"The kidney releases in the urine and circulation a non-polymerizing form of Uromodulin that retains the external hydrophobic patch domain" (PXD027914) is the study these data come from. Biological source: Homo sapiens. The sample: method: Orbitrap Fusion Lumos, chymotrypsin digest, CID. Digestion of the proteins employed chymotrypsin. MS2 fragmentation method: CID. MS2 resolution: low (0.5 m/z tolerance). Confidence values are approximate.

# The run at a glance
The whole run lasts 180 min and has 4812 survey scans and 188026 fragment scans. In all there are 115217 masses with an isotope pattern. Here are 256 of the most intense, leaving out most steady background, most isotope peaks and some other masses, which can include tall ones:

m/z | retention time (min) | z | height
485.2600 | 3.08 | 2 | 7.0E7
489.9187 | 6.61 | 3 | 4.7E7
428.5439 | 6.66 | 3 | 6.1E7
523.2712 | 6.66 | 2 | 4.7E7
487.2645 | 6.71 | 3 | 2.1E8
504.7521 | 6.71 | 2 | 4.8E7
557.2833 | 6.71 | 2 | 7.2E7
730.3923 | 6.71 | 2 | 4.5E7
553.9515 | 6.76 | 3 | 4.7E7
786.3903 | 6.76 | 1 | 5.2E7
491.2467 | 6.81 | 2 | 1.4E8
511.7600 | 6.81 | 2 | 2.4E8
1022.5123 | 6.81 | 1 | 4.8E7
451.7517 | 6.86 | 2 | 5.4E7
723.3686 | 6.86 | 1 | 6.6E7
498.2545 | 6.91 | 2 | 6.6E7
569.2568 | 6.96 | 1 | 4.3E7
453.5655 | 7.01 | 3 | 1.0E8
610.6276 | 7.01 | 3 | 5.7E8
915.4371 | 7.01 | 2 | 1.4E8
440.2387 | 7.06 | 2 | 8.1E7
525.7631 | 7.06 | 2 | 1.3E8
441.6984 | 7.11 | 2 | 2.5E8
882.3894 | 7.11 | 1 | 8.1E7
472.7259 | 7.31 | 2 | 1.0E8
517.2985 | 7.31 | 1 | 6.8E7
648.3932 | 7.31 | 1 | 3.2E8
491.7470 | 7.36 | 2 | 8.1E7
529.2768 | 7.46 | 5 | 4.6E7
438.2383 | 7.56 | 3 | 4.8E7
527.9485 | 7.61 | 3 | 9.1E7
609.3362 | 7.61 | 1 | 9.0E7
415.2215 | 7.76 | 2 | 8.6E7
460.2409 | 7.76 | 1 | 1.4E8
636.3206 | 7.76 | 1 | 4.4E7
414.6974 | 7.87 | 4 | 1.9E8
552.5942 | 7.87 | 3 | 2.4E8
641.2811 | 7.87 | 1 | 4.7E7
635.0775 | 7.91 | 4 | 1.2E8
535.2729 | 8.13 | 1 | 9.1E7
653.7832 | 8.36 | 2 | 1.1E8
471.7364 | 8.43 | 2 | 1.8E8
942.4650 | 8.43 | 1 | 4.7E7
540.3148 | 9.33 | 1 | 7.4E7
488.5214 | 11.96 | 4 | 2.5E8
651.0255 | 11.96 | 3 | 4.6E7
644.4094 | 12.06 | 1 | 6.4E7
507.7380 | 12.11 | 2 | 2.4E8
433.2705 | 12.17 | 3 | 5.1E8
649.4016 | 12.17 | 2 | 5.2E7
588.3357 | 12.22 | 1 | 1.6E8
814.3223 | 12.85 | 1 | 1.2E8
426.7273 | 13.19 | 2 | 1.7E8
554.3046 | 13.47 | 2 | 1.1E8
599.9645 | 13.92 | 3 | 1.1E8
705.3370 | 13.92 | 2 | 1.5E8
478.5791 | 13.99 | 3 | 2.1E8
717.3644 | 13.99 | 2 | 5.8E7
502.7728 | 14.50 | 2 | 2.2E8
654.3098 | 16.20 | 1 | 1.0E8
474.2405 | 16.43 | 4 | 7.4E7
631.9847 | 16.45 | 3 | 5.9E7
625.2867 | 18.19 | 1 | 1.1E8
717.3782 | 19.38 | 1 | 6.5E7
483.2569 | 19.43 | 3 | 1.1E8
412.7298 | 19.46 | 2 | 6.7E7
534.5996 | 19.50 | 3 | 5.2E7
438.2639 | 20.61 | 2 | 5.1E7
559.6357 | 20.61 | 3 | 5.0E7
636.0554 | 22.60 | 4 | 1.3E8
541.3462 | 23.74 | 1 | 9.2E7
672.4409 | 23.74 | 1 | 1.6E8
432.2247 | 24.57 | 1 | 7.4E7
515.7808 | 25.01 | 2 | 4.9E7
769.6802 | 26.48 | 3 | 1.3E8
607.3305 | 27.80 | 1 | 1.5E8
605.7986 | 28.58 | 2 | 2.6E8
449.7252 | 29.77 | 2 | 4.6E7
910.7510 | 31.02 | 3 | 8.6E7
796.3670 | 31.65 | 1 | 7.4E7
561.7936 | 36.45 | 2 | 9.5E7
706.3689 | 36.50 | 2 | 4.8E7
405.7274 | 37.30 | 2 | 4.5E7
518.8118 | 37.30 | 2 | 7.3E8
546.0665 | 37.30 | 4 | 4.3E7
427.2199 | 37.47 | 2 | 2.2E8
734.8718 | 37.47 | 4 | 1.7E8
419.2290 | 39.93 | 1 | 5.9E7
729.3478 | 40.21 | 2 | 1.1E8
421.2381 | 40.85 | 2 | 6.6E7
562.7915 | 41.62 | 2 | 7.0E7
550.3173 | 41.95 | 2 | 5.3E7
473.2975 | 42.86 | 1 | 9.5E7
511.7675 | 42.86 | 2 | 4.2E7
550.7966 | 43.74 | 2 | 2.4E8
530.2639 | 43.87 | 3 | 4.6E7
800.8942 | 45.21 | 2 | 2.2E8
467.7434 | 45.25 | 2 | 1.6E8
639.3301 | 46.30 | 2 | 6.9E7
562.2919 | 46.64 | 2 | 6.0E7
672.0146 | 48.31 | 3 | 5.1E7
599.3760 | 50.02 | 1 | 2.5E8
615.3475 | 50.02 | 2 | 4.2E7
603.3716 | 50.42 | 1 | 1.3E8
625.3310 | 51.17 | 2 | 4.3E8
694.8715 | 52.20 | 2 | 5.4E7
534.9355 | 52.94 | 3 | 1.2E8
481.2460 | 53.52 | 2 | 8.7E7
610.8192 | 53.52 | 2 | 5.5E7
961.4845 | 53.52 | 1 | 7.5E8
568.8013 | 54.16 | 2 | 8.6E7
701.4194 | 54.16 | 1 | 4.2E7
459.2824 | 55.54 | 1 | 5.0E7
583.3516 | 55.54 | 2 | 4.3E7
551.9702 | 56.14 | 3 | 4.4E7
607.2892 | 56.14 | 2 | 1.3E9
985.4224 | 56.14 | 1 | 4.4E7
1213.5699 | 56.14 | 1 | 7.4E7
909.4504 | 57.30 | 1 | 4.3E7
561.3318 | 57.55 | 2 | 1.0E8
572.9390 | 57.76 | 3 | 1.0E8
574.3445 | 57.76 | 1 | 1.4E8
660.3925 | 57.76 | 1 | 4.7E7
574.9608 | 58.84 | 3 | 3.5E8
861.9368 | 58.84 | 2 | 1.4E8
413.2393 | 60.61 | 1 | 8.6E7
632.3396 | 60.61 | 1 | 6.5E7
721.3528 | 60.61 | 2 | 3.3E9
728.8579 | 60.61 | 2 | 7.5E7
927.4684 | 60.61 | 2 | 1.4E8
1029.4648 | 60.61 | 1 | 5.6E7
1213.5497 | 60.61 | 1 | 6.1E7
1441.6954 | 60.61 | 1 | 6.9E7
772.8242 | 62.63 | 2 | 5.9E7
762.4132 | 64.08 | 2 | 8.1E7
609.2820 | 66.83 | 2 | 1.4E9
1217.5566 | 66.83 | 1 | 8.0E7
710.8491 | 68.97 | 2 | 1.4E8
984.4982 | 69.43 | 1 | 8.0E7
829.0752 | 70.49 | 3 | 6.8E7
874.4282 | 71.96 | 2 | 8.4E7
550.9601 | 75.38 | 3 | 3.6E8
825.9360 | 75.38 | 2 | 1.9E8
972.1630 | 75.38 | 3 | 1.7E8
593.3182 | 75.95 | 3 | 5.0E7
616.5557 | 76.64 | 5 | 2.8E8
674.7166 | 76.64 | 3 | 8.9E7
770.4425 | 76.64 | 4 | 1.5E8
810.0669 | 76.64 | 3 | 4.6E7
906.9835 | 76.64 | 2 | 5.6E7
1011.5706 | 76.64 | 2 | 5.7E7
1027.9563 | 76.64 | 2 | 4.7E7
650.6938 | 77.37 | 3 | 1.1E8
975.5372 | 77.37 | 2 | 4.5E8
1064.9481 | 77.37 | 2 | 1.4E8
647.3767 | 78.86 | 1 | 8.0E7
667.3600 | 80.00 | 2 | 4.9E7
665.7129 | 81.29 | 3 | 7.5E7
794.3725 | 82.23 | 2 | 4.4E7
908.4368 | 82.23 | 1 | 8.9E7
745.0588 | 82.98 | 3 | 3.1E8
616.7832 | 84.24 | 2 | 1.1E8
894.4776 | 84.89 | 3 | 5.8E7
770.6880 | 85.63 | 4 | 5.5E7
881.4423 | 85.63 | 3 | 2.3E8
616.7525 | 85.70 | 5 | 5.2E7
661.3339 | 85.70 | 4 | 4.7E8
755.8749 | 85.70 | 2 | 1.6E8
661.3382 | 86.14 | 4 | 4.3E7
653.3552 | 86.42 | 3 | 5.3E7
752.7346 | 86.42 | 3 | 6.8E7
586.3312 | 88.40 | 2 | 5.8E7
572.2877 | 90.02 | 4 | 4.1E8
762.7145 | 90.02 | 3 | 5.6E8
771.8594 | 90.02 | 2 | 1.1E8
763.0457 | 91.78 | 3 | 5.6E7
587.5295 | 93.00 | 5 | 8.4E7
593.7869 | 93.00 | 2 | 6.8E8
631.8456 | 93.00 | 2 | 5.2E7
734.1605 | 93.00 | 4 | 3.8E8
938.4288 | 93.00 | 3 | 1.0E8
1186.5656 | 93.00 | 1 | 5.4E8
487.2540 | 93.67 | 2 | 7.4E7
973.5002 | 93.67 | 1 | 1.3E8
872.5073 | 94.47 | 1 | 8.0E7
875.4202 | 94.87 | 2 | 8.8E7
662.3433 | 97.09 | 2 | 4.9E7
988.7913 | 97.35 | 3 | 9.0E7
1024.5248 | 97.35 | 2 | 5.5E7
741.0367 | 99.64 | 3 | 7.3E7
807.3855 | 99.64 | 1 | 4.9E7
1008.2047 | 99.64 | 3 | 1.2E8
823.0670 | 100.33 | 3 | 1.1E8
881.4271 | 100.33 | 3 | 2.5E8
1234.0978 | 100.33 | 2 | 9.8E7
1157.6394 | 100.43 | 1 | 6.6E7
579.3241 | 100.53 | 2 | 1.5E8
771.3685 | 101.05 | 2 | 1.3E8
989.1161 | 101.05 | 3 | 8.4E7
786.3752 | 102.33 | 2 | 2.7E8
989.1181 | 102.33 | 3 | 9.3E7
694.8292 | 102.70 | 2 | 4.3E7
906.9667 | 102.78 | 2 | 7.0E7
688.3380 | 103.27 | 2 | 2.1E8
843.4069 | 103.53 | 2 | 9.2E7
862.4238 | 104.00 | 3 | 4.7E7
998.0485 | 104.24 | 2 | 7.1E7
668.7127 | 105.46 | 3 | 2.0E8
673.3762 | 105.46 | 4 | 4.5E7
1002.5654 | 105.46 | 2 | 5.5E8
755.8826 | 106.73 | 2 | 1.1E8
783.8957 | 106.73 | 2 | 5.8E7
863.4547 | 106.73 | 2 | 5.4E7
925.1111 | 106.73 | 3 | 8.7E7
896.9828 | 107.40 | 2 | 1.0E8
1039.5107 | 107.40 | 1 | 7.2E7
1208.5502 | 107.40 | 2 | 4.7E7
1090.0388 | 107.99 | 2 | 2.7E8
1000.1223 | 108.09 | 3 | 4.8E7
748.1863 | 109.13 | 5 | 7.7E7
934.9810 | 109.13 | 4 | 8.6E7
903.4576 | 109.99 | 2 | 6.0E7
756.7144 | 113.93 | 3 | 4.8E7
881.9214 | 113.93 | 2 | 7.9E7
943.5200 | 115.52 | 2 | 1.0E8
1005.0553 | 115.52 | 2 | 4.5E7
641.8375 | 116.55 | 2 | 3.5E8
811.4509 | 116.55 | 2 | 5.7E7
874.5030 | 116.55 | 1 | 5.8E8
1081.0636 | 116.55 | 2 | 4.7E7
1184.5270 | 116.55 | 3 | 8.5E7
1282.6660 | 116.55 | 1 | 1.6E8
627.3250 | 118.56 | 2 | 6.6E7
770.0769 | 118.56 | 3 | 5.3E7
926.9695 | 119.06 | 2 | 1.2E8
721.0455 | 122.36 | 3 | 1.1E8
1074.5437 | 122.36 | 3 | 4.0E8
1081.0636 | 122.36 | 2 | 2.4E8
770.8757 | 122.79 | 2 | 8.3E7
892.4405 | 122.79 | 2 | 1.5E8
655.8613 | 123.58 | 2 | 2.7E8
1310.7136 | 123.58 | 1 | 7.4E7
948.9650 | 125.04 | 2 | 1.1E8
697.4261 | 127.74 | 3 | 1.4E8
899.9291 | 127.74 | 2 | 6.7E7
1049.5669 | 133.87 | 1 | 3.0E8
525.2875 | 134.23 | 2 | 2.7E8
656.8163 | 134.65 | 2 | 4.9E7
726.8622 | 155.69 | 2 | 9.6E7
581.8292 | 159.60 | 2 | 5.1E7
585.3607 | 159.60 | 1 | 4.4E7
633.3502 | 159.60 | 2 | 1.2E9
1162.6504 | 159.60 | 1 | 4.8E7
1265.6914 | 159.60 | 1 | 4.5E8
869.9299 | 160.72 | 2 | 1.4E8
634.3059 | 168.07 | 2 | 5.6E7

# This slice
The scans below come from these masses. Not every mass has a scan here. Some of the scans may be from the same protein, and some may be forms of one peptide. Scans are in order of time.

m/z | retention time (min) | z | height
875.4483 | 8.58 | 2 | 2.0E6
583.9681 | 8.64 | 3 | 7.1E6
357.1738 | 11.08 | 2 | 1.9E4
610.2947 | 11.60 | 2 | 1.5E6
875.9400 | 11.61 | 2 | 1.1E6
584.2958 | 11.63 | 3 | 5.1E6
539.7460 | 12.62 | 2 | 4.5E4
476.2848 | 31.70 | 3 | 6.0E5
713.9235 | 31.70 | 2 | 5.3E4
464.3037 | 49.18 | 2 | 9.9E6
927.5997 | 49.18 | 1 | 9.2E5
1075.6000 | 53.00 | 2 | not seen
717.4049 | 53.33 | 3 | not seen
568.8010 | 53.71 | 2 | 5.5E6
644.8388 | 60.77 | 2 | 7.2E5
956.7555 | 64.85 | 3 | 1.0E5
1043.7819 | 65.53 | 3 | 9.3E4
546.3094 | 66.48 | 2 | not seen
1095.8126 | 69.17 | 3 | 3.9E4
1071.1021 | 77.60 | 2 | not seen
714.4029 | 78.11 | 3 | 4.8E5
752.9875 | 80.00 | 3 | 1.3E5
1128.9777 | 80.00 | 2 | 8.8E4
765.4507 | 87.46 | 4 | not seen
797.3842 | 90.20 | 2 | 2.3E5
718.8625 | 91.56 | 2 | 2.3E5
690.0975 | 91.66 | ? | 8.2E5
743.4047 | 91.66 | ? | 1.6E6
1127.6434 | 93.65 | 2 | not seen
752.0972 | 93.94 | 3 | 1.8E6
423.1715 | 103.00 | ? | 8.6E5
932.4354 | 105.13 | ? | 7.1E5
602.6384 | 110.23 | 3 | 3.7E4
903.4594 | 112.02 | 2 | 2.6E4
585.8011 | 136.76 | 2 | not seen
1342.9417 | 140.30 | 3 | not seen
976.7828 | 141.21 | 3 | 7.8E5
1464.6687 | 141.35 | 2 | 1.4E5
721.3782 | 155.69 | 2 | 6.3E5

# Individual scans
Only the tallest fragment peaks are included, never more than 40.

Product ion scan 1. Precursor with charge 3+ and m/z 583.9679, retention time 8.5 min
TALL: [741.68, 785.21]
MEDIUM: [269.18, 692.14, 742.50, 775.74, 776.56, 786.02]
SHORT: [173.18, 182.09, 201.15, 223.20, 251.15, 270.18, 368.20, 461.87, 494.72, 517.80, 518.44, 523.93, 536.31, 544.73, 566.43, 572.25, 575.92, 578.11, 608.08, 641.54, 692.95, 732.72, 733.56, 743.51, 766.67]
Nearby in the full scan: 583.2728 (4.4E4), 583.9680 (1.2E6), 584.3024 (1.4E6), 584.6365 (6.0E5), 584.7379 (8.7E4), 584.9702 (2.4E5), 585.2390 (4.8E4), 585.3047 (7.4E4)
Peaks accounted for:
182.09	y1
269.18	y2
368.20	y3
536.31	y5
608.08	b11++
692.14	b13++
741.68	b14++
775.74	y14++
785.21	b15++
Assignment: TVTTKNQNRGNPAVSY
P(correct): 0.90
From: IgGFc-binding protein (FCGBP, Q9Y6R7)

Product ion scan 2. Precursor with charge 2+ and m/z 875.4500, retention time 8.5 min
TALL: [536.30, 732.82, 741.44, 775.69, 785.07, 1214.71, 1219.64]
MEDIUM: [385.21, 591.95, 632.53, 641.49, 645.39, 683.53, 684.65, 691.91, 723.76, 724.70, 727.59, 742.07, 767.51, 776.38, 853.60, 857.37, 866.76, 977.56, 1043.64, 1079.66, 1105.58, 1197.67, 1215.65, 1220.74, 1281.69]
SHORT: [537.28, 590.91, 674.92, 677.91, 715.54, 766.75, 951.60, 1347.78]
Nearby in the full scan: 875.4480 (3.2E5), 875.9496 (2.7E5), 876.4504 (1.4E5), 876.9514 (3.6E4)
The same neutral mass as scan 1, at another charge and at about the same time. Recurring here: that scan's b13++, b14++, b15++, y5 and y14++.
Peaks accounted for:
385.21	b4-H2O
536.30	y5
537.28	y5 13C
645.39	b6
691.91	b13++
741.44	b14++
775.69	y14++
785.07	b15++
866.76	precursor-H2O++
977.56	y9
1043.64	b9
1105.58	y10
1197.67	b11-NH3
1214.71	b11
1215.65	b11 13C
1219.64	y11
1220.74	y11 13C
1347.78	y12
Assignment: TVTTKNQNRGNPAVSY
P(correct): 0.99
From: IgGFc-binding protein (FCGBP, Q9Y6R7)

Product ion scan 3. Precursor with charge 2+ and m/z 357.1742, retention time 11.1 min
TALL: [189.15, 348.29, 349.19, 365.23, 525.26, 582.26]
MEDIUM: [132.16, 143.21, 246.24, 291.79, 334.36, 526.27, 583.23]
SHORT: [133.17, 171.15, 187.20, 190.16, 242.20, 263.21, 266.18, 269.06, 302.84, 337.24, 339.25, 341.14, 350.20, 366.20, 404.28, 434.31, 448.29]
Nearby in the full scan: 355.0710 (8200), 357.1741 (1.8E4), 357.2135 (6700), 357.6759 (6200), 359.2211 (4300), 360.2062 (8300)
Peaks accounted for:
132.16	y1
171.15	y2-H2O
189.15	y2
263.21	b5++
266.18	b3
291.79	b6++
348.29	precursor-H2O++
365.23	b4
366.20	b4 13C
525.26	b5
526.27	b5 13C
582.26	b6
583.23	b6 13C
Assignment: HGAVC[Carbamidomethyl]GL
P(correct): 0.80
From: IgGFc-binding protein (FCGBP, Q9Y6R7), if the peptide is right

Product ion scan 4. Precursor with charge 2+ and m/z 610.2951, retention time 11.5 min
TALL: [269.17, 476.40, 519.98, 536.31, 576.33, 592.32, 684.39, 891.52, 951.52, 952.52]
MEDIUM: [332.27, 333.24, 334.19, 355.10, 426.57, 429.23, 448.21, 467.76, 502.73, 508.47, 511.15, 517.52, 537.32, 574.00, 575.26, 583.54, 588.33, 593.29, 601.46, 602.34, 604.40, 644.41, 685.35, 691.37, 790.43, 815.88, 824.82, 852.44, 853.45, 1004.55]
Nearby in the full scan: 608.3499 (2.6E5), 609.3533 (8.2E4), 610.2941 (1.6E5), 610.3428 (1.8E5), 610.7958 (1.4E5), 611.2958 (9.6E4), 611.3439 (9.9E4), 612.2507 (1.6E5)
Compared with scan 1, this peptide measures about 530.31 Da lighter. The peaks in common include that scan's y2 and y5. Moved by the same mass, divided by the ion's charge: that scan's b14++ to 476.40 (b9++ here), b15++ to 519.98 (b10++ here).
Peaks accounted for:
269.17	y2
476.40	b9++
519.98	b10++
536.31	y5
537.32	y5 13C
601.46	precursor-H2O++
684.39	b6
685.35	b6 13C
852.44	b8
853.45	b8 13C
951.52	b9
952.52	b9 13C
Assignment: NQNRGNPAVSY
P(correct): 0.85
From: IgGFc-binding protein (FCGBP, Q9Y6R7)

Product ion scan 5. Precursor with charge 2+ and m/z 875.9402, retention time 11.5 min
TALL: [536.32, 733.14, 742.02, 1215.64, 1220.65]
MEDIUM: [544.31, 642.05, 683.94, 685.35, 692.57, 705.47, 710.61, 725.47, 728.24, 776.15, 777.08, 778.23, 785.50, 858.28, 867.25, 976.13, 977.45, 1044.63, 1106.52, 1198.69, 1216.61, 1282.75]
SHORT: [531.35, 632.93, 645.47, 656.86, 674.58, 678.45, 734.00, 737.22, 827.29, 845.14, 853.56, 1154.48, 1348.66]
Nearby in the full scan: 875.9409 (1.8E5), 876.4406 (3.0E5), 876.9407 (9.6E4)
Compared with scan 2, this peptide measures about 0.98 Da heavier. Shared peaks include that scan's b6, b15++, y5, y9 and y14++.
Peaks accounted for:
531.35	b5
536.32	y5
645.47	b6
656.86	b12++
692.57	b13++
725.47	y13++
742.02	b14++
776.15	y14++
785.50	b15++
867.25	precursor-H2O++
977.45	y9
1044.63	b9
1106.52	y10
1198.69	b11-NH3
1215.64	b11
1216.61	b11 13C
1220.65	y11
1348.66	y12
Assignment: TVTTKNQ[Deamidated]NRGNPAVSY
P(correct): 0.85
Alternative assignments: TVTTKNQN[Deamidated]RGNPAVSY (confidence 0.05); TVTTKNQNRGN[Deamidated]PAVSY (confidence 0.05)
The fragments leave the site open.
From: IgGFc-binding protein (FCGBP, Q9Y6R7)

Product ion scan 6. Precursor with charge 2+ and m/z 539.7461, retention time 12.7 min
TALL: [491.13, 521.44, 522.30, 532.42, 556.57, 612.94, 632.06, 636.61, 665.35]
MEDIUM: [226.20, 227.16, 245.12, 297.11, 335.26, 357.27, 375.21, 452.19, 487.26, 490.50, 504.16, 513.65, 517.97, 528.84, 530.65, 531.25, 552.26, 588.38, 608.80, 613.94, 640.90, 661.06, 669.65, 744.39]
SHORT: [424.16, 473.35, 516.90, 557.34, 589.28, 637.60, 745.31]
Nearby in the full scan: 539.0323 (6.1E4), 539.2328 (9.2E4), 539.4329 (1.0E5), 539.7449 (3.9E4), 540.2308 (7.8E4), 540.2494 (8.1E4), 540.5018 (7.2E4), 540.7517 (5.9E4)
Peaks accounted for: none made
Assignment: no confident match

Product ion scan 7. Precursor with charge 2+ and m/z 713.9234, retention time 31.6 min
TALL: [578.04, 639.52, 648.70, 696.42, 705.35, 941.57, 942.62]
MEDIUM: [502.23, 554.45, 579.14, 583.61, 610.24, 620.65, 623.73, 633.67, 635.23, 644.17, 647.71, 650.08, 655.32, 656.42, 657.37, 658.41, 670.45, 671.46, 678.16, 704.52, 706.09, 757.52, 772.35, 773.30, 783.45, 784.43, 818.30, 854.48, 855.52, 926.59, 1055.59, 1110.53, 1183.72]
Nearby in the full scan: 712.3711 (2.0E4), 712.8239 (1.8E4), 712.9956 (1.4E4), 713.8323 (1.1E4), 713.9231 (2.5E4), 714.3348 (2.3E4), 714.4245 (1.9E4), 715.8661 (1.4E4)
Peaks accounted for:
648.70	b12++
650.08	y12++
657.37	y6
705.35	precursor-H2O++
926.59	b8
941.57	y9
942.62	y9 13C
1183.72	y11
Assignment: KDEIGKVRVNGVL
P(correct): 0.99
From: IgGFc-binding protein (FCGBP, Q9Y6R7)

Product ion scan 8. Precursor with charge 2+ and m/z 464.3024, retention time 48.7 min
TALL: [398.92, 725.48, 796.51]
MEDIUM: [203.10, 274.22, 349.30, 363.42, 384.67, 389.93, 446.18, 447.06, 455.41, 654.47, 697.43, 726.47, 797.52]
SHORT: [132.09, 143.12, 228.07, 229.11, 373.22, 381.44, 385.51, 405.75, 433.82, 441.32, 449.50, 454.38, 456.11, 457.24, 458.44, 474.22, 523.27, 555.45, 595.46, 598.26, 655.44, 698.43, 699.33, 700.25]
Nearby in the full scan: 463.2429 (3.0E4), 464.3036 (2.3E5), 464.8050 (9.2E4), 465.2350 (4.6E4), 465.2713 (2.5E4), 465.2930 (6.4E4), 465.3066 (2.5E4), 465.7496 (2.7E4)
Peaks accounted for:
132.09	y1
203.10	y2
274.22	y3
363.42	b7++
373.22	y4
389.93	b8-H2O++
398.92	b8++
454.38	b4
455.41	precursor-H2O++
474.22	y5
654.47	b6
655.44	b6 13C
725.48	b7
726.47	b7 13C
796.51	b8
797.52	b8 13C
Assignment: VRVVTVAAL
P(correct): 0.99
From: IgGFc-binding protein (FCGBP, Q9Y6R7)

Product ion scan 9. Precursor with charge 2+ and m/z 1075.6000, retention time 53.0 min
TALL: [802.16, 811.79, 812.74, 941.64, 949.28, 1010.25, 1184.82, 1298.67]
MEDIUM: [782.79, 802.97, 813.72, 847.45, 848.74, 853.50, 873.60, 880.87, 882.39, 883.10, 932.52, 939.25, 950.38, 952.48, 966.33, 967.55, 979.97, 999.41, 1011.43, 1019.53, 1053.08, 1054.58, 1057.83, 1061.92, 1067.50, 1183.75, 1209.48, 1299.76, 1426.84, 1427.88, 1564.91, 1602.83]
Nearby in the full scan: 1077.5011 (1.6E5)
Compared with scan 7, this peptide measures about 723.35 Da heavier. Shared peaks include scan 7's y9 and y11. Shifted by that mass, divided by the ion's charge: scan 7's b12++ to 1010.25 (b19++ here).
Peaks accounted for:
939.25	y17++
941.64	y9
967.55	b9
1010.25	b19++
1054.58	y10
1183.75	y11
1209.48	b11
1298.67	y12
1299.76	y12 13C
1426.84	y13
1427.88	y13 13C
Assignment: GTN[Deamidated]ISIHKDEIGKVRVNGVL
P(correct): 0.50
From: IgGFc-binding protein (FCGBP, Q9Y6R7), if the peptide is right

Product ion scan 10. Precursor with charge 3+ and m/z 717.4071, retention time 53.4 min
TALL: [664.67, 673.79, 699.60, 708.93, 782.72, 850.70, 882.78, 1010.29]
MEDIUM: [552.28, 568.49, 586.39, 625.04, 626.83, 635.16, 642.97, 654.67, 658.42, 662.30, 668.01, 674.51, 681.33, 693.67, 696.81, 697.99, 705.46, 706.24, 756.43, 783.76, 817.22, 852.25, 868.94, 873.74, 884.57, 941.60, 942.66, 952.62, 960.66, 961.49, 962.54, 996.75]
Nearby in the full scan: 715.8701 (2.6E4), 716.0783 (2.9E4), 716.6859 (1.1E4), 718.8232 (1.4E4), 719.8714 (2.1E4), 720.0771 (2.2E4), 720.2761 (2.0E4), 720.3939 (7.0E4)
Peaks accounted for:
673.79	b19+++
697.99	b13++
756.43	y7
782.72	y14++
852.25	b8
882.78	y16++
884.57	y8
941.60	y9
942.66	y9 13C
960.66	b18++
996.75	y18++
1010.29	b19++
Assignment: GTN[Deamidated]ISIHKDEIGKVRVNGVL
P(correct): 0.35
Alternative assignments: GTNISIHKDEIGKVRVN[Deamidated]GVL (confidence 0.35)
The fragments leave the site open.
From: IgGFc-binding protein (FCGBP, Q9Y6R7), if the peptide is right

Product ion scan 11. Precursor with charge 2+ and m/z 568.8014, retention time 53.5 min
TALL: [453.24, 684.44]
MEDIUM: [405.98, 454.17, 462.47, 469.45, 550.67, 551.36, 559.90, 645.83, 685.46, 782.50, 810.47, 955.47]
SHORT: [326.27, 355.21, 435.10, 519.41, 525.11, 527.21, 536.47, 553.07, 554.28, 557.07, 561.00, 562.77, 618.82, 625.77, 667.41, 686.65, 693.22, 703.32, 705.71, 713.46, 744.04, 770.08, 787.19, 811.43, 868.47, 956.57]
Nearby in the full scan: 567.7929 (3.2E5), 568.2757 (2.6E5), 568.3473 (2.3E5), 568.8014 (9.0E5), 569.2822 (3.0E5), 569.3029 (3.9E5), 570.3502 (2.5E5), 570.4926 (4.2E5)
Peaks accounted for:
453.24	y4
454.17	y4 13C
559.90	precursor-H2O++
684.44	b6
685.46	b6 13C
868.47	b8
955.47	b9
956.57	b9 13C
Assignment: RVDVTLPSSY
P(correct): 0.85
From: IgGFc-binding protein (FCGBP, Q9Y6R7)

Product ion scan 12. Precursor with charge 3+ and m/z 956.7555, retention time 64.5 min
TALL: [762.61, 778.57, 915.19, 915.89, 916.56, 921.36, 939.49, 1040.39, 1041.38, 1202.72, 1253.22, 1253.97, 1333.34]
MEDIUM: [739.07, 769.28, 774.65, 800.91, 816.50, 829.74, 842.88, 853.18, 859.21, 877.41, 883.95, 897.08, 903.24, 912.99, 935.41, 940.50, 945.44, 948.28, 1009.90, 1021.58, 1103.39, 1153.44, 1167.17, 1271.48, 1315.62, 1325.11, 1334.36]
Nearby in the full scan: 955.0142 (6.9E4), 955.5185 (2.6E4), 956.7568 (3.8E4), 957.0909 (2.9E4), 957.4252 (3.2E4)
Peaks accounted for:
778.57	b14++
915.19	b16++
1040.39	y8
1153.44	y9
1271.48	b11
Assignment: RPQETC[Carbamidomethyl]KEQGGQGVC[Carbamidomethyl]LPNYEATC[Carbamidomethyl]W
P(correct): 0.40
From: IgGFc-binding protein (FCGBP, Q9Y6R7), if the peptide is right

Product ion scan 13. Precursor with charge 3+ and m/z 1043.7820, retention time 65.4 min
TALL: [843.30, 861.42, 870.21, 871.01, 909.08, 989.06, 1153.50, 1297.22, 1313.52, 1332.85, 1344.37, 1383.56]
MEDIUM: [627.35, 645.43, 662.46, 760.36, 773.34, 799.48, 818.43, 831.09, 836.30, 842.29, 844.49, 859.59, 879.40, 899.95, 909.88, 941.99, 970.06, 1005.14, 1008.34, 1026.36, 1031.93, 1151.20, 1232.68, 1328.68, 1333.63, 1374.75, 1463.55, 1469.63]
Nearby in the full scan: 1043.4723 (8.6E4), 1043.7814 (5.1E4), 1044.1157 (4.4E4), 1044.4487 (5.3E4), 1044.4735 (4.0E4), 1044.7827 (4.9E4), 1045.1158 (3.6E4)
Peaks accounted for:
831.09	b14++
859.59	b15++
899.95	b16-H2O++
909.08	b16++
989.06	b17++
1151.20	b20++
1153.50	y9
1232.68	b21++
1297.22	b22++
1313.52	y10
1332.85	b23++
1383.56	b24++
1463.55	b25++
1469.63	y12
Assignment: TC[Carbamidomethyl]RPQETC[Carbamidomethyl]KEQGGQGVC[Carbamidomethyl]LPNYEATC[Carbamidomethyl]W
P(correct): 0.90
From: IgGFc-binding protein (FCGBP, Q9Y6R7)

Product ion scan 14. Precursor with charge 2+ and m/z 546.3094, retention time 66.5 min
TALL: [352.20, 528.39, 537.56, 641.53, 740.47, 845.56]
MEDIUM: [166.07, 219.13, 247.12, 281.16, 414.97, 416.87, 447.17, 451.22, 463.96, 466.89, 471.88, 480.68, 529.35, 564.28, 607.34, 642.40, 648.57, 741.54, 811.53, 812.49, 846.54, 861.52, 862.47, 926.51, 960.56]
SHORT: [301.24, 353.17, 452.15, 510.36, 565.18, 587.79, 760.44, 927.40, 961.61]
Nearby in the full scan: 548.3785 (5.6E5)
Peaks accounted for:
166.07	y1
281.16	y2
352.20	y3
353.17	y3 13C
451.22	y4
452.15	y4 13C
463.96	b10++
510.36	b6-H2O
528.39	b6
529.35	b6 13C
537.56	precursor-H2O++
564.28	y5
565.18	y5 13C
641.53	b7
642.40	b7 13C
740.47	b8
741.54	b8 13C
811.53	b9
812.49	b9 13C
926.51	b10
927.40	b10 13C
Assignment: GASKALLVADF
P(correct): 0.99
From: IgGFc-binding protein (FCGBP, Q9Y6R7)

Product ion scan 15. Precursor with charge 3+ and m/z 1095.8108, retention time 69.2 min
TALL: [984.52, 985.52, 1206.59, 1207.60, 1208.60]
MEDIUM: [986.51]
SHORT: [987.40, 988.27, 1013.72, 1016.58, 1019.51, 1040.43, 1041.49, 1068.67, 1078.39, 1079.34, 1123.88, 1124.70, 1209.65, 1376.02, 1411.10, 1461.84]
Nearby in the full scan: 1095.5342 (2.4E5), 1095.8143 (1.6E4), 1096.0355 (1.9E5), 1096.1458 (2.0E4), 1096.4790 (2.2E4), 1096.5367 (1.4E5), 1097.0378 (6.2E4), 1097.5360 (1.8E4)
Peaks accounted for:
1123.88	b20++
Assignment: GVTC[Carbamidomethyl]RPQETC[Carbamidomethyl]KEQGGQGVC[Carbamidomethyl]LPNYEATC[Carbamidomethyl]W
P(correct): 0.60
From: IgGFc-binding protein (FCGBP, Q9Y6R7), if the peptide is right

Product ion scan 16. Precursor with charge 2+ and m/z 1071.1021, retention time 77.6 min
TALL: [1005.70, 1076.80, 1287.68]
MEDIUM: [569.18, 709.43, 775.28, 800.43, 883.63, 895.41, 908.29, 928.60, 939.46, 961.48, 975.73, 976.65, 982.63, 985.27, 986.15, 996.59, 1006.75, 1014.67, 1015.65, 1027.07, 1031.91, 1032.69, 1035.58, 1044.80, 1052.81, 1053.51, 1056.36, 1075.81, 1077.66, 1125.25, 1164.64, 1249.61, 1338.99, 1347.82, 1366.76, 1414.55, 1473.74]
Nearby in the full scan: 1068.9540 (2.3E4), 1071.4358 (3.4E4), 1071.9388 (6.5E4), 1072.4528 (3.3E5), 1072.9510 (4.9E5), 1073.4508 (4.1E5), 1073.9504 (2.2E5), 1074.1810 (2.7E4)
Peaks accounted for:
569.18	b6
775.28	y8
928.60	y19++
961.48	y10
985.27	y20++
1005.70	b21++
1249.61	b13-H2O
1287.68	y13
1366.76	b14
1473.74	y15
Assignment: TALPVSVADGRISVTQGASKAL
P(correct): 0.90
From: IgGFc-binding protein (FCGBP, Q9Y6R7)

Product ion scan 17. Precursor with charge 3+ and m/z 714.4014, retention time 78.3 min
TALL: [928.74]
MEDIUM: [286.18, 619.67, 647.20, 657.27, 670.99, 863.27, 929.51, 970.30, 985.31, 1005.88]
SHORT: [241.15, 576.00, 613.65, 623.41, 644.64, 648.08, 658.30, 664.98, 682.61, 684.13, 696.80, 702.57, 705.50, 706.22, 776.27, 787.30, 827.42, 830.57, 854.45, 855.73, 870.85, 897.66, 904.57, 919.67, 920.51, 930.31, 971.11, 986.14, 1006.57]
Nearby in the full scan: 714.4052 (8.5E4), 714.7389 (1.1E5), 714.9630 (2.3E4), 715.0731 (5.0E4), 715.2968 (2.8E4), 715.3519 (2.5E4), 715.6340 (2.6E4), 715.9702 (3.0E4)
Same neutral mass as scan 16, at another charge. Recurring here: that scan's b21++, y19++ and y20++.
Peaks accounted for:
286.18	b3
619.67	y19+++
644.64	y13++
647.20	b20+++
657.27	y20+++ or y7-NH3
670.99	b21+++
684.13	b14++
830.57	y17++
854.45	b9
928.74	y19++
970.30	b20++
985.31	y20++
1005.88	b21++
Assignment: TALPVSVADGRISVTQGASKAL
P(correct): 0.90
From: IgGFc-binding protein (FCGBP, Q9Y6R7)

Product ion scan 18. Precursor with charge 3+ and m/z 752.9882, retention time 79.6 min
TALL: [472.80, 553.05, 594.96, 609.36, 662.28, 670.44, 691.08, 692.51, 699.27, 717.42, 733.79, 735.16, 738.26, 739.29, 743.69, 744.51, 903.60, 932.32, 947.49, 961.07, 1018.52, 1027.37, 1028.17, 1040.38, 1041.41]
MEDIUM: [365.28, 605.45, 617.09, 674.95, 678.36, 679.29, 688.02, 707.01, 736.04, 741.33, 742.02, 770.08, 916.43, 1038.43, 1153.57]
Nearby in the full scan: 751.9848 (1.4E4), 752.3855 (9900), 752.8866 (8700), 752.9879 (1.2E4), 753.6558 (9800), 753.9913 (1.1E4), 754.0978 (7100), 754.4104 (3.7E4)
Relative to scan 13, this peptide measures about 872.38 Da lighter. Recurring here: that scan's y9. Moved by the same mass, divided by the ion's charge: scan 13's b16++ to 472.80 (b9++ here), b17++ to 553.05 (b10++ here), b25++ to 1027.37 (b18++ here).
Peaks accounted for:
365.28	y2
472.80	b9++
553.05	b10++
609.36	b11++
1027.37	b18++
1040.38	y8
1041.41	y8 13C
1153.57	y9
Assignment: C[Carbamidomethyl]KEQGGQGVC[Carbamidomethyl]LPNYEATC[Carbamidomethyl]W
P(correct): 0.85
From: IgGFc-binding protein (FCGBP, Q9Y6R7)

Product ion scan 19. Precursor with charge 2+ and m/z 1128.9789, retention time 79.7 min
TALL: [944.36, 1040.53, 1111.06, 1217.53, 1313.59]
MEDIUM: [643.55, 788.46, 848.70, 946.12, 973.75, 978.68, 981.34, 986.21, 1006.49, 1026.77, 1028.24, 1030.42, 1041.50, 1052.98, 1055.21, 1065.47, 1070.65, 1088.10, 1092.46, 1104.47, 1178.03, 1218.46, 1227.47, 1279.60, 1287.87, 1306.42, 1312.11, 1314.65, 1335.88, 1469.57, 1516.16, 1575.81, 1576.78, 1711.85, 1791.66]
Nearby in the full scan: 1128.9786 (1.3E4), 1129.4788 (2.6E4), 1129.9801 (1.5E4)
Peaks accounted for:
788.46	b7
944.36	b9
1040.53	y8
1041.50	y8 13C
1104.47	b10
1217.53	b11
1218.46	b11 13C
1313.59	y10
1469.57	y12
1711.85	y15
1791.66	b16
Assignment: C[Carbamidomethyl]KEQGGQGVC[Carbamidomethyl]LPNYEATC[Carbamidomethyl]W
P(correct): 0.90
From: IgGFc-binding protein (FCGBP, Q9Y6R7)

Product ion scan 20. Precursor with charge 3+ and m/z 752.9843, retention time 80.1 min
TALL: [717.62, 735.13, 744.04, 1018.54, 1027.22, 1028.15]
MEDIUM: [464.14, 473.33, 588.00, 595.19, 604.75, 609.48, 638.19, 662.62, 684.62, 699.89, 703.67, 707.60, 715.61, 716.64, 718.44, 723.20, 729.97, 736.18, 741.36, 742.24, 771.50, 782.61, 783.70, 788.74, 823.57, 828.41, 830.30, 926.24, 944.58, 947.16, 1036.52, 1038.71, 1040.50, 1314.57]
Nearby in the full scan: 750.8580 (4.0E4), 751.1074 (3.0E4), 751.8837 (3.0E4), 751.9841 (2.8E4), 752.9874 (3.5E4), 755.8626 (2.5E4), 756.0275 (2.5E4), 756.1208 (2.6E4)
The same precursor as scan 18 and at about the same time. Recurring here: scan 18's b11++, b18++ and y8.
Peaks accounted for:
609.48	b11++
828.41	b8-NH3
944.58	b9
947.16	b17++
1027.22	b18++
1040.50	y8
1314.57	b12
Assignment: C[Carbamidomethyl]KEQGGQGVC[Carbamidomethyl]LPNYEATC[Carbamidomethyl]W
P(correct): 0.70
From: IgGFc-binding protein (FCGBP, Q9Y6R7), if the peptide is right

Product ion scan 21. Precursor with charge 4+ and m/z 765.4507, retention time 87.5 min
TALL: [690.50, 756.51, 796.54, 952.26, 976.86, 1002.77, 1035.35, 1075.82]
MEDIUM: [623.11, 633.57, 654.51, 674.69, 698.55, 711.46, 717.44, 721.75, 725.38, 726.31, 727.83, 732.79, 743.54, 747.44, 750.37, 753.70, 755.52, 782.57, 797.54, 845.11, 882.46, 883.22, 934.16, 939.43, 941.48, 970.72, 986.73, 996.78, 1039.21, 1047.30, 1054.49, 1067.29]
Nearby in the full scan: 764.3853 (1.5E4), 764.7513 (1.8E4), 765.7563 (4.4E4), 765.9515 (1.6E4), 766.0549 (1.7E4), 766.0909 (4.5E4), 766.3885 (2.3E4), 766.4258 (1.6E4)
Against scan 8, the neutral mass is about 2131.18 Da heavier. Shared peaks include that scan's b6, b7 and b8.
Peaks accounted for:
654.51	b6
725.38	b7
726.31	b7 13C
756.51	y7
782.57	y14++
796.54	b8
797.54	b8 13C
882.46	y16++
939.43	y17++
941.48	y9
976.86	b28+++
996.78	y18++
1047.30	y19++
1075.82	y20++
Assignment: VRVVTVAALGTN[Deamidated]ISIHKDEIGKVRVNGVL
P(correct): 0.60
Alternative assignments: VRVVTVAALGTNISIHKDEIGKVRVN[Deamidated]GVL (confidence 0.15)
The fragments leave the site open.
From: IgGFc-binding protein (FCGBP, Q9Y6R7), if the peptide is right

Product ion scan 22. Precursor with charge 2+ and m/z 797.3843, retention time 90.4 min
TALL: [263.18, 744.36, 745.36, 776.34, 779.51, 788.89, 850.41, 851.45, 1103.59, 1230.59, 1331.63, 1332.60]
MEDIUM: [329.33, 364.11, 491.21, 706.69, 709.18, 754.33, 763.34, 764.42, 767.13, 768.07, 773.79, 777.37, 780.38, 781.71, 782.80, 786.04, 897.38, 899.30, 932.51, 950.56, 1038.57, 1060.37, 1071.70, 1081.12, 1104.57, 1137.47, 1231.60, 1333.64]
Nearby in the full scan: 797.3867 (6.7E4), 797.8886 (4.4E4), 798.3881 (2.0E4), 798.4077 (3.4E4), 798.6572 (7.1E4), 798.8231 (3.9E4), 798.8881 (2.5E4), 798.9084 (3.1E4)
Peaks accounted for:
263.18	y2
364.11	y3
491.21	b5
744.36	b8
745.36	b8 13C
763.34	y7
850.41	y8
851.45	y8 13C
932.51	b10 or y9-NH3
1060.37	b11
1103.59	y11
1104.57	y11 13C
1230.59	b13
1231.60	b13 13C
1331.63	b14
1332.60	b14 13C
Assignment: ATTGC[Carbamidomethyl]PGVSTQGLTPF
P(correct): 0.90
From: IgGFc-binding protein (FCGBP, Q9Y6R7)

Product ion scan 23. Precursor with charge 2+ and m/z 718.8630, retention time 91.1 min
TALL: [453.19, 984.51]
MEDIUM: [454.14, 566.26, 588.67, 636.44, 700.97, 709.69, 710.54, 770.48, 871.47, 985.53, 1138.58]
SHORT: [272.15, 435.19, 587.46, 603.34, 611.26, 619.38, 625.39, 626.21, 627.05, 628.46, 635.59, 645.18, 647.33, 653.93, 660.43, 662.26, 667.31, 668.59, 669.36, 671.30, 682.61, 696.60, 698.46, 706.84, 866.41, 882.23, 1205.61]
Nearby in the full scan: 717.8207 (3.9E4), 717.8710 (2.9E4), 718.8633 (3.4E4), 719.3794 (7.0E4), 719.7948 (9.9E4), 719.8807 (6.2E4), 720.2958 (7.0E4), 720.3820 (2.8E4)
Peaks accounted for:
435.19	y4-H2O
453.19	y4
454.14	y4 13C
566.26	y5
667.31	y6
671.30	b5
709.69	precursor-H2O++
770.48	b6
871.47	b7
984.51	b8
985.53	b8 13C
Assignment: NWRVDVTLPSSY
P(correct): 0.99
From: IgGFc-binding protein (FCGBP, Q9Y6R7)

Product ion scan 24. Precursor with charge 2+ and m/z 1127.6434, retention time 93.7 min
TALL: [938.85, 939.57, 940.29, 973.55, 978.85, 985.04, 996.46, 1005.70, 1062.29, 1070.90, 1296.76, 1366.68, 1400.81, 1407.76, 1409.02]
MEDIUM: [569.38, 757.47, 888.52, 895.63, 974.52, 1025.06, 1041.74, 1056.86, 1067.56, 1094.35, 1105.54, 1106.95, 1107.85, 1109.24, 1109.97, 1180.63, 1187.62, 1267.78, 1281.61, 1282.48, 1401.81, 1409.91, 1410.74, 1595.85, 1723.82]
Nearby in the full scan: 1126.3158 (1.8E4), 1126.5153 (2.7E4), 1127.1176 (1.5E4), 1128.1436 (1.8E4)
Relative to scan 16, the neutral mass is about 113.08 Da heavier. The peaks in common include that scan's b6, b14 and b21++. Moved by the same mass, divided by the ion's charge: that scan's y8 to 888.52 (y9 here), y13 to 1400.81 (y14 here), y19++ to 985.04 (y20++ here), y20++ to 1041.74 (y21++ here).
Peaks accounted for:
569.38	b6
888.52	y9
985.04	y20++
1005.70	b21++
1041.74	y21++
1062.29	b22++
1067.56	b11
1180.63	b12
1187.62	y12
1267.78	b13
1366.68	b14
1400.81	y14
1401.81	y14 13C
1595.85	b16
1723.82	b18
Assignment: TALPVSVADGRISVTQGASKALL
P(correct): 0.99
From: IgGFc-binding protein (FCGBP, Q9Y6R7)

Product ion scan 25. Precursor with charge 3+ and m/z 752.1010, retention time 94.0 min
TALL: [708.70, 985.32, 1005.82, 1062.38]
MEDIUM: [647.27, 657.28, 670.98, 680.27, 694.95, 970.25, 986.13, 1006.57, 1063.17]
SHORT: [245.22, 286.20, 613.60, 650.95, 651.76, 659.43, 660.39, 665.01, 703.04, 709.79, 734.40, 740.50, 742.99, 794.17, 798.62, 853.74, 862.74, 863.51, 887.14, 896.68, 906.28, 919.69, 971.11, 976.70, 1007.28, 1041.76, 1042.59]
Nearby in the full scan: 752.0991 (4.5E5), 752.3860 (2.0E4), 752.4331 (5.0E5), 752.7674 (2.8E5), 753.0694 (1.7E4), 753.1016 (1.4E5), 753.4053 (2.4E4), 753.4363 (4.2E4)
The same neutral mass as scan 24, in a different charge state and at about the same time. Shared peaks include that scan's b21++, b22++, y20++ and y21++.
Peaks accounted for:
245.22	y2
286.20	b3
647.27	b20+++
657.28	y20+++
659.43	y7
660.39	y7 13C
670.98	b21+++
694.95	y21+++
708.70	b22+++
734.40	b15++
794.17	y16++
798.62	b16++
862.74	b18++
887.14	y18++
906.28	b19++
970.25	b20++
985.32	y20++
1005.82	b21++
1041.76	y21++
1062.38	b22++
Assignment: TALPVSVADGRISVTQGASKALL
P(correct): 0.99
From: IgGFc-binding protein (FCGBP, Q9Y6R7)

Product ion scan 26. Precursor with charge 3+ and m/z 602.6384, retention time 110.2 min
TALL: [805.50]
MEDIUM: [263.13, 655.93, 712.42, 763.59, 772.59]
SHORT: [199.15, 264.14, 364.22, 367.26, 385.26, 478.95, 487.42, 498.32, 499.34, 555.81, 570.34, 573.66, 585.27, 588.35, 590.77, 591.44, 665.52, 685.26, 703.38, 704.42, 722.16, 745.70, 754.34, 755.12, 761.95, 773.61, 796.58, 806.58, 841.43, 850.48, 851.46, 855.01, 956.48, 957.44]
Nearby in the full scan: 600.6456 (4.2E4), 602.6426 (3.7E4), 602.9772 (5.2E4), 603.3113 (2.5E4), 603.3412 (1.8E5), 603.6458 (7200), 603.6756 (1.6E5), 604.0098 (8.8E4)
Relative to scan 22, the neutral mass is about 212.14 Da heavier. Recurring here: that scan's y2, y3 and y8. Moved by the same mass: that scan's b5 to 703.38 (b7 here), b8 to 956.48 (b10 here).
Peaks accounted for:
263.13	y2
364.22	y3
367.26	b4-H2O
385.26	b4
478.95	b10++
665.52	b14++
703.38	b7
704.42	b7 13C
763.59	b16-H2O++ or y7
772.59	b16++
850.48	y8
851.46	y8 13C
956.48	b10
957.44	b10 13C
Assignment: VLATTGC[Carbamidomethyl]PGVSTQGLTPF
P(correct): 0.90
From: IgGFc-binding protein (FCGBP, Q9Y6R7)

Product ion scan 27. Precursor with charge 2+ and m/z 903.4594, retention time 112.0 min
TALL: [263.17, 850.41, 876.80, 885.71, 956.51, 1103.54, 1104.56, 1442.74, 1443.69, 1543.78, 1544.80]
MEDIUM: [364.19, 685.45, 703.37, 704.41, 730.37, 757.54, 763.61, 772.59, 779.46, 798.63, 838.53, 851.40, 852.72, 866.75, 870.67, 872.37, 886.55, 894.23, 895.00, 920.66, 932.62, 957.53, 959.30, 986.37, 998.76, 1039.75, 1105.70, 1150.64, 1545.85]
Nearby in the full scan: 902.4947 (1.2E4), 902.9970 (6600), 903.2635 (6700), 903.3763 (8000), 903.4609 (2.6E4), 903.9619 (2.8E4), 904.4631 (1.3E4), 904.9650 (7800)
Same neutral mass as scan 26, in a different charge state, but 2 min later. Shared peaks include scan 26's b7, b10, y2, y3 and y8.
Peaks accounted for:
263.17	y2
364.19	y3
685.45	b7-H2O
703.37	b7
704.41	b7 13C
850.41	y8
851.40	y8 13C
894.23	precursor-H2O++
956.51	b10
957.53	b10 13C
1103.54	y11
1104.56	y11 13C
1442.74	b15
1443.69	b15 13C
1543.78	b16
Assignment: VLATTGC[Carbamidomethyl]PGVSTQGLTPF
P(correct): 0.90
From: IgGFc-binding protein (FCGBP, Q9Y6R7)

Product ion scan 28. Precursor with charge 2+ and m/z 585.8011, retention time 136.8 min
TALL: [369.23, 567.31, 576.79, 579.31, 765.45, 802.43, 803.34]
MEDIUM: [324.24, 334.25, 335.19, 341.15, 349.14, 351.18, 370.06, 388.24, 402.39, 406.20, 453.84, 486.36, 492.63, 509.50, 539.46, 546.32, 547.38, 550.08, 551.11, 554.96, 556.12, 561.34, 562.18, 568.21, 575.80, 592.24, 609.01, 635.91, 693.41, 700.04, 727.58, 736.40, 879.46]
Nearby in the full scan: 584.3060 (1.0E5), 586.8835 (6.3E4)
Peaks accounted for:
341.15	a4
349.14	y3
351.18	b4-H2O
369.23	b4
370.06	b4 13C
406.20	y4
561.34	b6-H2O
562.18	b6-H2O 13C
576.79	precursor-H2O++
579.31	b6
592.24	y5
765.45	b7
802.43	y7
803.34	y7 13C
879.46	b9
Assignment: APSIPIWGGSW
P(correct): 0.99
From: IgGFc-binding protein (FCGBP, Q9Y6R7)

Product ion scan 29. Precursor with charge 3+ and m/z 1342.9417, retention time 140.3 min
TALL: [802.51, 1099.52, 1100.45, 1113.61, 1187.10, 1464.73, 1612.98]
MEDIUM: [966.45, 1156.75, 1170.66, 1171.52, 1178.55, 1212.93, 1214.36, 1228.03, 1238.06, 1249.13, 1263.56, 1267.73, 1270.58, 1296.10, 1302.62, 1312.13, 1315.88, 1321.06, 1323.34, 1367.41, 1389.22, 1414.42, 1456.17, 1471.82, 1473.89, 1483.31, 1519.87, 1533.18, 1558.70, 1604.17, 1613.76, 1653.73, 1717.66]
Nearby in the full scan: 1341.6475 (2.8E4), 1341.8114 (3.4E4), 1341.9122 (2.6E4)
Peaks accounted for:
802.51	y7
1099.52	y10
1100.45	y10 13C
1113.61	b20++
1170.66	y11
1171.52	y11 13C
1187.10	b21++
1270.58	b12-H2O
1558.70	b14
1612.98	b30++
1653.73	y16
1717.66	b32++
Assignment: HGAVC[Carbamidomethyl]GLC[Carbamidomethyl]GNM[Oxidation]DRNPNNDQVFPN[Deamidated]GTLAPSIPIWGGSW picked at isotope +1
P(correct): 0.35
Alternative assignments: HGAVC[Carbamidomethyl]GLC[Carbamidomethyl]GNM[Oxidation]DRNPNN[Deamidated]DQVFPN[Deamidated]GTLAPSIPIWGGSW (confidence 0.05); HGAVC[Carbamidomethyl]GLC[Carbamidomethyl]GNM[Oxidation]DRNPN[Deamidated]NDQVFPN[Deamidated]GTLAPSIPIWGGSW (confidence 0.05); HGAVC[Carbamidomethyl]GLC[Carbamidomethyl]GNM[Oxidation]DRN[Deamidated]PNNDQVFPN[Deamidated]GTLAPSIPIWGGSW (confidence 0.05)
From: IgGFc-binding protein (FCGBP, Q9Y6R7), if the peptide is right

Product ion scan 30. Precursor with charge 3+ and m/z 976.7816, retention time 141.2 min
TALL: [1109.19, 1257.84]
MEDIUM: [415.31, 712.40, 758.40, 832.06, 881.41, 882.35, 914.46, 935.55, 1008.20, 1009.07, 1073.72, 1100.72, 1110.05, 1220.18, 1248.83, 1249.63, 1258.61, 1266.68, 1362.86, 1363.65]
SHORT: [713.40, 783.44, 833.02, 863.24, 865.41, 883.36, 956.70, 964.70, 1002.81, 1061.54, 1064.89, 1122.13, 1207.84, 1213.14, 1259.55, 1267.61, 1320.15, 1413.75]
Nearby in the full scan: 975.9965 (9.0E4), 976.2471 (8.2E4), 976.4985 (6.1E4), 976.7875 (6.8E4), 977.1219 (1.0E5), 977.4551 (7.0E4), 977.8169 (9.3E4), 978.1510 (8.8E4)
Peaks accounted for:
415.31	y3
712.40	y6
713.40	y6 13C
758.40	b13++
783.44	y7
832.06	b14++
1008.20	b18-H2O++
1073.72	b19++
1109.19	b20++
1248.83	b23-H2O++ or y12-H2O
1257.84	b23++
1266.68	y12
1267.61	y12 13C
1362.86	b25++
1413.75	y13
Assignment: C[Carbamidomethyl]GNMDRNPNNDQVFPN[Deamidated]GTLAPSIPIW
P(correct): 0.55
From: IgGFc-binding protein (FCGBP, Q9Y6R7), if the peptide is right

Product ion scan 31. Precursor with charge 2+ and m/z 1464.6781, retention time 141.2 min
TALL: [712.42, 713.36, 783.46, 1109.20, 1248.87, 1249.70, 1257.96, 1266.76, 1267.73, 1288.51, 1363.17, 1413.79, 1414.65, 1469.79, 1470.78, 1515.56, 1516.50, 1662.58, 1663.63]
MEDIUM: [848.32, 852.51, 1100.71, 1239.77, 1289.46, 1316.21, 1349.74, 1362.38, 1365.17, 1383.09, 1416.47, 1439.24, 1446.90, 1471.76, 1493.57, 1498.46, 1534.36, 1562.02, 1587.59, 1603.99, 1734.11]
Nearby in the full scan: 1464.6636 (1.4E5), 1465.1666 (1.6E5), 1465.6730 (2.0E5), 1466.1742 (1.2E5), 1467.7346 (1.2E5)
Peaks accounted for:
712.42	y6
713.36	y6 13C
783.46	y7
848.32	b7
1109.20	b20++
1266.76	y12
1267.73	y12 13C
1288.51	b11
1289.46	b11 13C
1413.79	y13
1416.47	b12
1515.56	b13
1662.58	b14
1663.63	b14 13C
Assignment: C[Carbamidomethyl]GNMDRNPNNDQVFPN[Deamidated]GTLAPSIPIW
P(correct): 0.80
From: IgGFc-binding protein (FCGBP, Q9Y6R7), if the peptide is right

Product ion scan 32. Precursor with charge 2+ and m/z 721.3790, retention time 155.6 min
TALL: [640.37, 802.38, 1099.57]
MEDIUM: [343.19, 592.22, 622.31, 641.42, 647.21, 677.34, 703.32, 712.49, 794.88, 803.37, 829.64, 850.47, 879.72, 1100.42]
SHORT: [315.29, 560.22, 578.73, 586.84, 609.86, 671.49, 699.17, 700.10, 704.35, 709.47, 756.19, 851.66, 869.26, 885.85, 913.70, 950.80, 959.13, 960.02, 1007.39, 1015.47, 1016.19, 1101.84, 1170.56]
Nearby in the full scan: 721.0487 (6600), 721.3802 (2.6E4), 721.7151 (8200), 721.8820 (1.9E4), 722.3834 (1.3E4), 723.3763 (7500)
Compared with scan 28, the neutral mass is about 271.16 Da heavier. The peaks in common include that scan's y5 and y7. Moved by the same mass: that scan's b4 to 640.37 (b7 here), b6 to 850.47 (b9 here).
Peaks accounted for:
315.29	a4
343.19	b4
592.22	y5
622.31	b7-H2O
640.37	b7
641.42	b7 13C
709.47	a8
712.49	precursor-H2O++
802.38	y7
803.37	y7 13C
850.47	b9
851.66	b9 13C
1099.57	y10
1100.42	y10 13C
1170.56	y11
Assignment: GTLAPSIPIWGGSW
P(correct): 0.90
From: IgGFc-binding protein (FCGBP, Q9Y6R7)

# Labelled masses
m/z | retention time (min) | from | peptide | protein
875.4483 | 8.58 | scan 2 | TVTTKNQNRGNPAVSY | FCGBP
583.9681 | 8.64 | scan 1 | TVTTKNQNRGNPAVSY | FCGBP
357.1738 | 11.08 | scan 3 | HGAVC[Carbamidomethyl]GL (uncertain) | FCGBP, if the peptide is right
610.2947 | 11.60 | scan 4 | NQNRGNPAVSY | FCGBP
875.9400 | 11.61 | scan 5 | TVTTKNQ[Deamidated]NRGNPAVSY (site uncertain) | FCGBP
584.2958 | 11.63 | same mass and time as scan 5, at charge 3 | TVTTKNQ[Deamidated]NRGNPAVSY (site uncertain) | FCGBP
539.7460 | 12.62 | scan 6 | unknown | -
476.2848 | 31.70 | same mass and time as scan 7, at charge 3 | KDEIGKVRVNGVL | FCGBP
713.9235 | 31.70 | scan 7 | KDEIGKVRVNGVL | FCGBP
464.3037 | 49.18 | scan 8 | VRVVTVAAL | FCGBP
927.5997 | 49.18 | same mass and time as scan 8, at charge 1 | VRVVTVAAL | FCGBP
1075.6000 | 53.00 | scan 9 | GTN[Deamidated]ISIHKDEIGKVRVNGVL (uncertain) | FCGBP, if the peptide is right
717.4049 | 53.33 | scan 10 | GTN[Deamidated]ISIHKDEIGKVRVNGVL (only a guess) | FCGBP, if the peptide is right
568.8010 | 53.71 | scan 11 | RVDVTLPSSY | FCGBP
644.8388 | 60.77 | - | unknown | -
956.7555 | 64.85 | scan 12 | RPQETC[Carbamidomethyl]KEQGGQGVC[Carbamidomethyl]LPNYEATC[Carbamidomethyl]W (only a guess) | FCGBP, if the peptide is right
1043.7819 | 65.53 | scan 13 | TC[Carbamidomethyl]RPQETC[Carbamidomethyl]KEQGGQGVC[Carbamidomethyl]LPNYEATC[Carbamidomethyl]W | FCGBP
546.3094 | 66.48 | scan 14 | GASKALLVADF | FCGBP
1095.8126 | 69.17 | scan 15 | GVTC[Carbamidomethyl]RPQETC[Carbamidomethyl]KEQGGQGVC[Carbamidomethyl]LPNYEATC[Carbamidomethyl]W (uncertain) | FCGBP, if the peptide is right
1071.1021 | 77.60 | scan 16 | TALPVSVADGRISVTQGASKAL | FCGBP
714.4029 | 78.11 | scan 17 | TALPVSVADGRISVTQGASKAL | FCGBP
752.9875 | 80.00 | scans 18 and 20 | C[Carbamidomethyl]KEQGGQGVC[Carbamidomethyl]LPNYEATC[Carbamidomethyl]W | FCGBP
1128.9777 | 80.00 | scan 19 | C[Carbamidomethyl]KEQGGQGVC[Carbamidomethyl]LPNYEATC[Carbamidomethyl]W | FCGBP
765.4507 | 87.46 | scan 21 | VRVVTVAALGTN[Deamidated]ISIHKDEIGKVRVNGVL (uncertain) | FCGBP, if the peptide is right
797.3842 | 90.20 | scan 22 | ATTGC[Carbamidomethyl]PGVSTQGLTPF | FCGBP
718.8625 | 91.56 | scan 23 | NWRVDVTLPSSY | FCGBP
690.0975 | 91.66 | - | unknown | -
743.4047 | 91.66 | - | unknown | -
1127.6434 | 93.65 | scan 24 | TALPVSVADGRISVTQGASKALL | FCGBP
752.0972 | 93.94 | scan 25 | TALPVSVADGRISVTQGASKALL | FCGBP
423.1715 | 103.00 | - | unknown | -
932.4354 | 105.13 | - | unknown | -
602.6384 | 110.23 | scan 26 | VLATTGC[Carbamidomethyl]PGVSTQGLTPF | FCGBP
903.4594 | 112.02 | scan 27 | VLATTGC[Carbamidomethyl]PGVSTQGLTPF | FCGBP
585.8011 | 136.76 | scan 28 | APSIPIWGGSW | FCGBP
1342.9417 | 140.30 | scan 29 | HGAVC[Carbamidomethyl]GLC[Carbamidomethyl]GNM[Oxidation]DRNPNNDQVFPN[Deamidated]GTLAPSIPIWGGSW picked at isotope +1 (only a guess) | FCGBP, if the peptide is right
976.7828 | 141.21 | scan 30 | C[Carbamidomethyl]GNMDRNPNNDQVFPN[Deamidated]GTLAPSIPIW (uncertain) | FCGBP, if the peptide is right
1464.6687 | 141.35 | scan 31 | C[Carbamidomethyl]GNMDRNPNNDQVFPN[Deamidated]GTLAPSIPIW (uncertain) | FCGBP, if the peptide is right
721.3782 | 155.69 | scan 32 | GTLAPSIPIWGGSW | FCGBP

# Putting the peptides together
- Scans 1, 2, 4, 5, 7, 8, 11, 13, 14, 16, 17, 18, 19, 22, 23, 24, 25, 26, 27, 28 and 32: 15 peptides of IgGFc-binding protein (FCGBP, Q9Y6R7). These scans cover residues 1649-1674, 1698-1740, 1748-1787, 1796-1807 and 1831-1844 of its 5405 residues. Scans 3, 9, 10, 12, 15, 20, 21, 29, 30 and 31 may belong here too.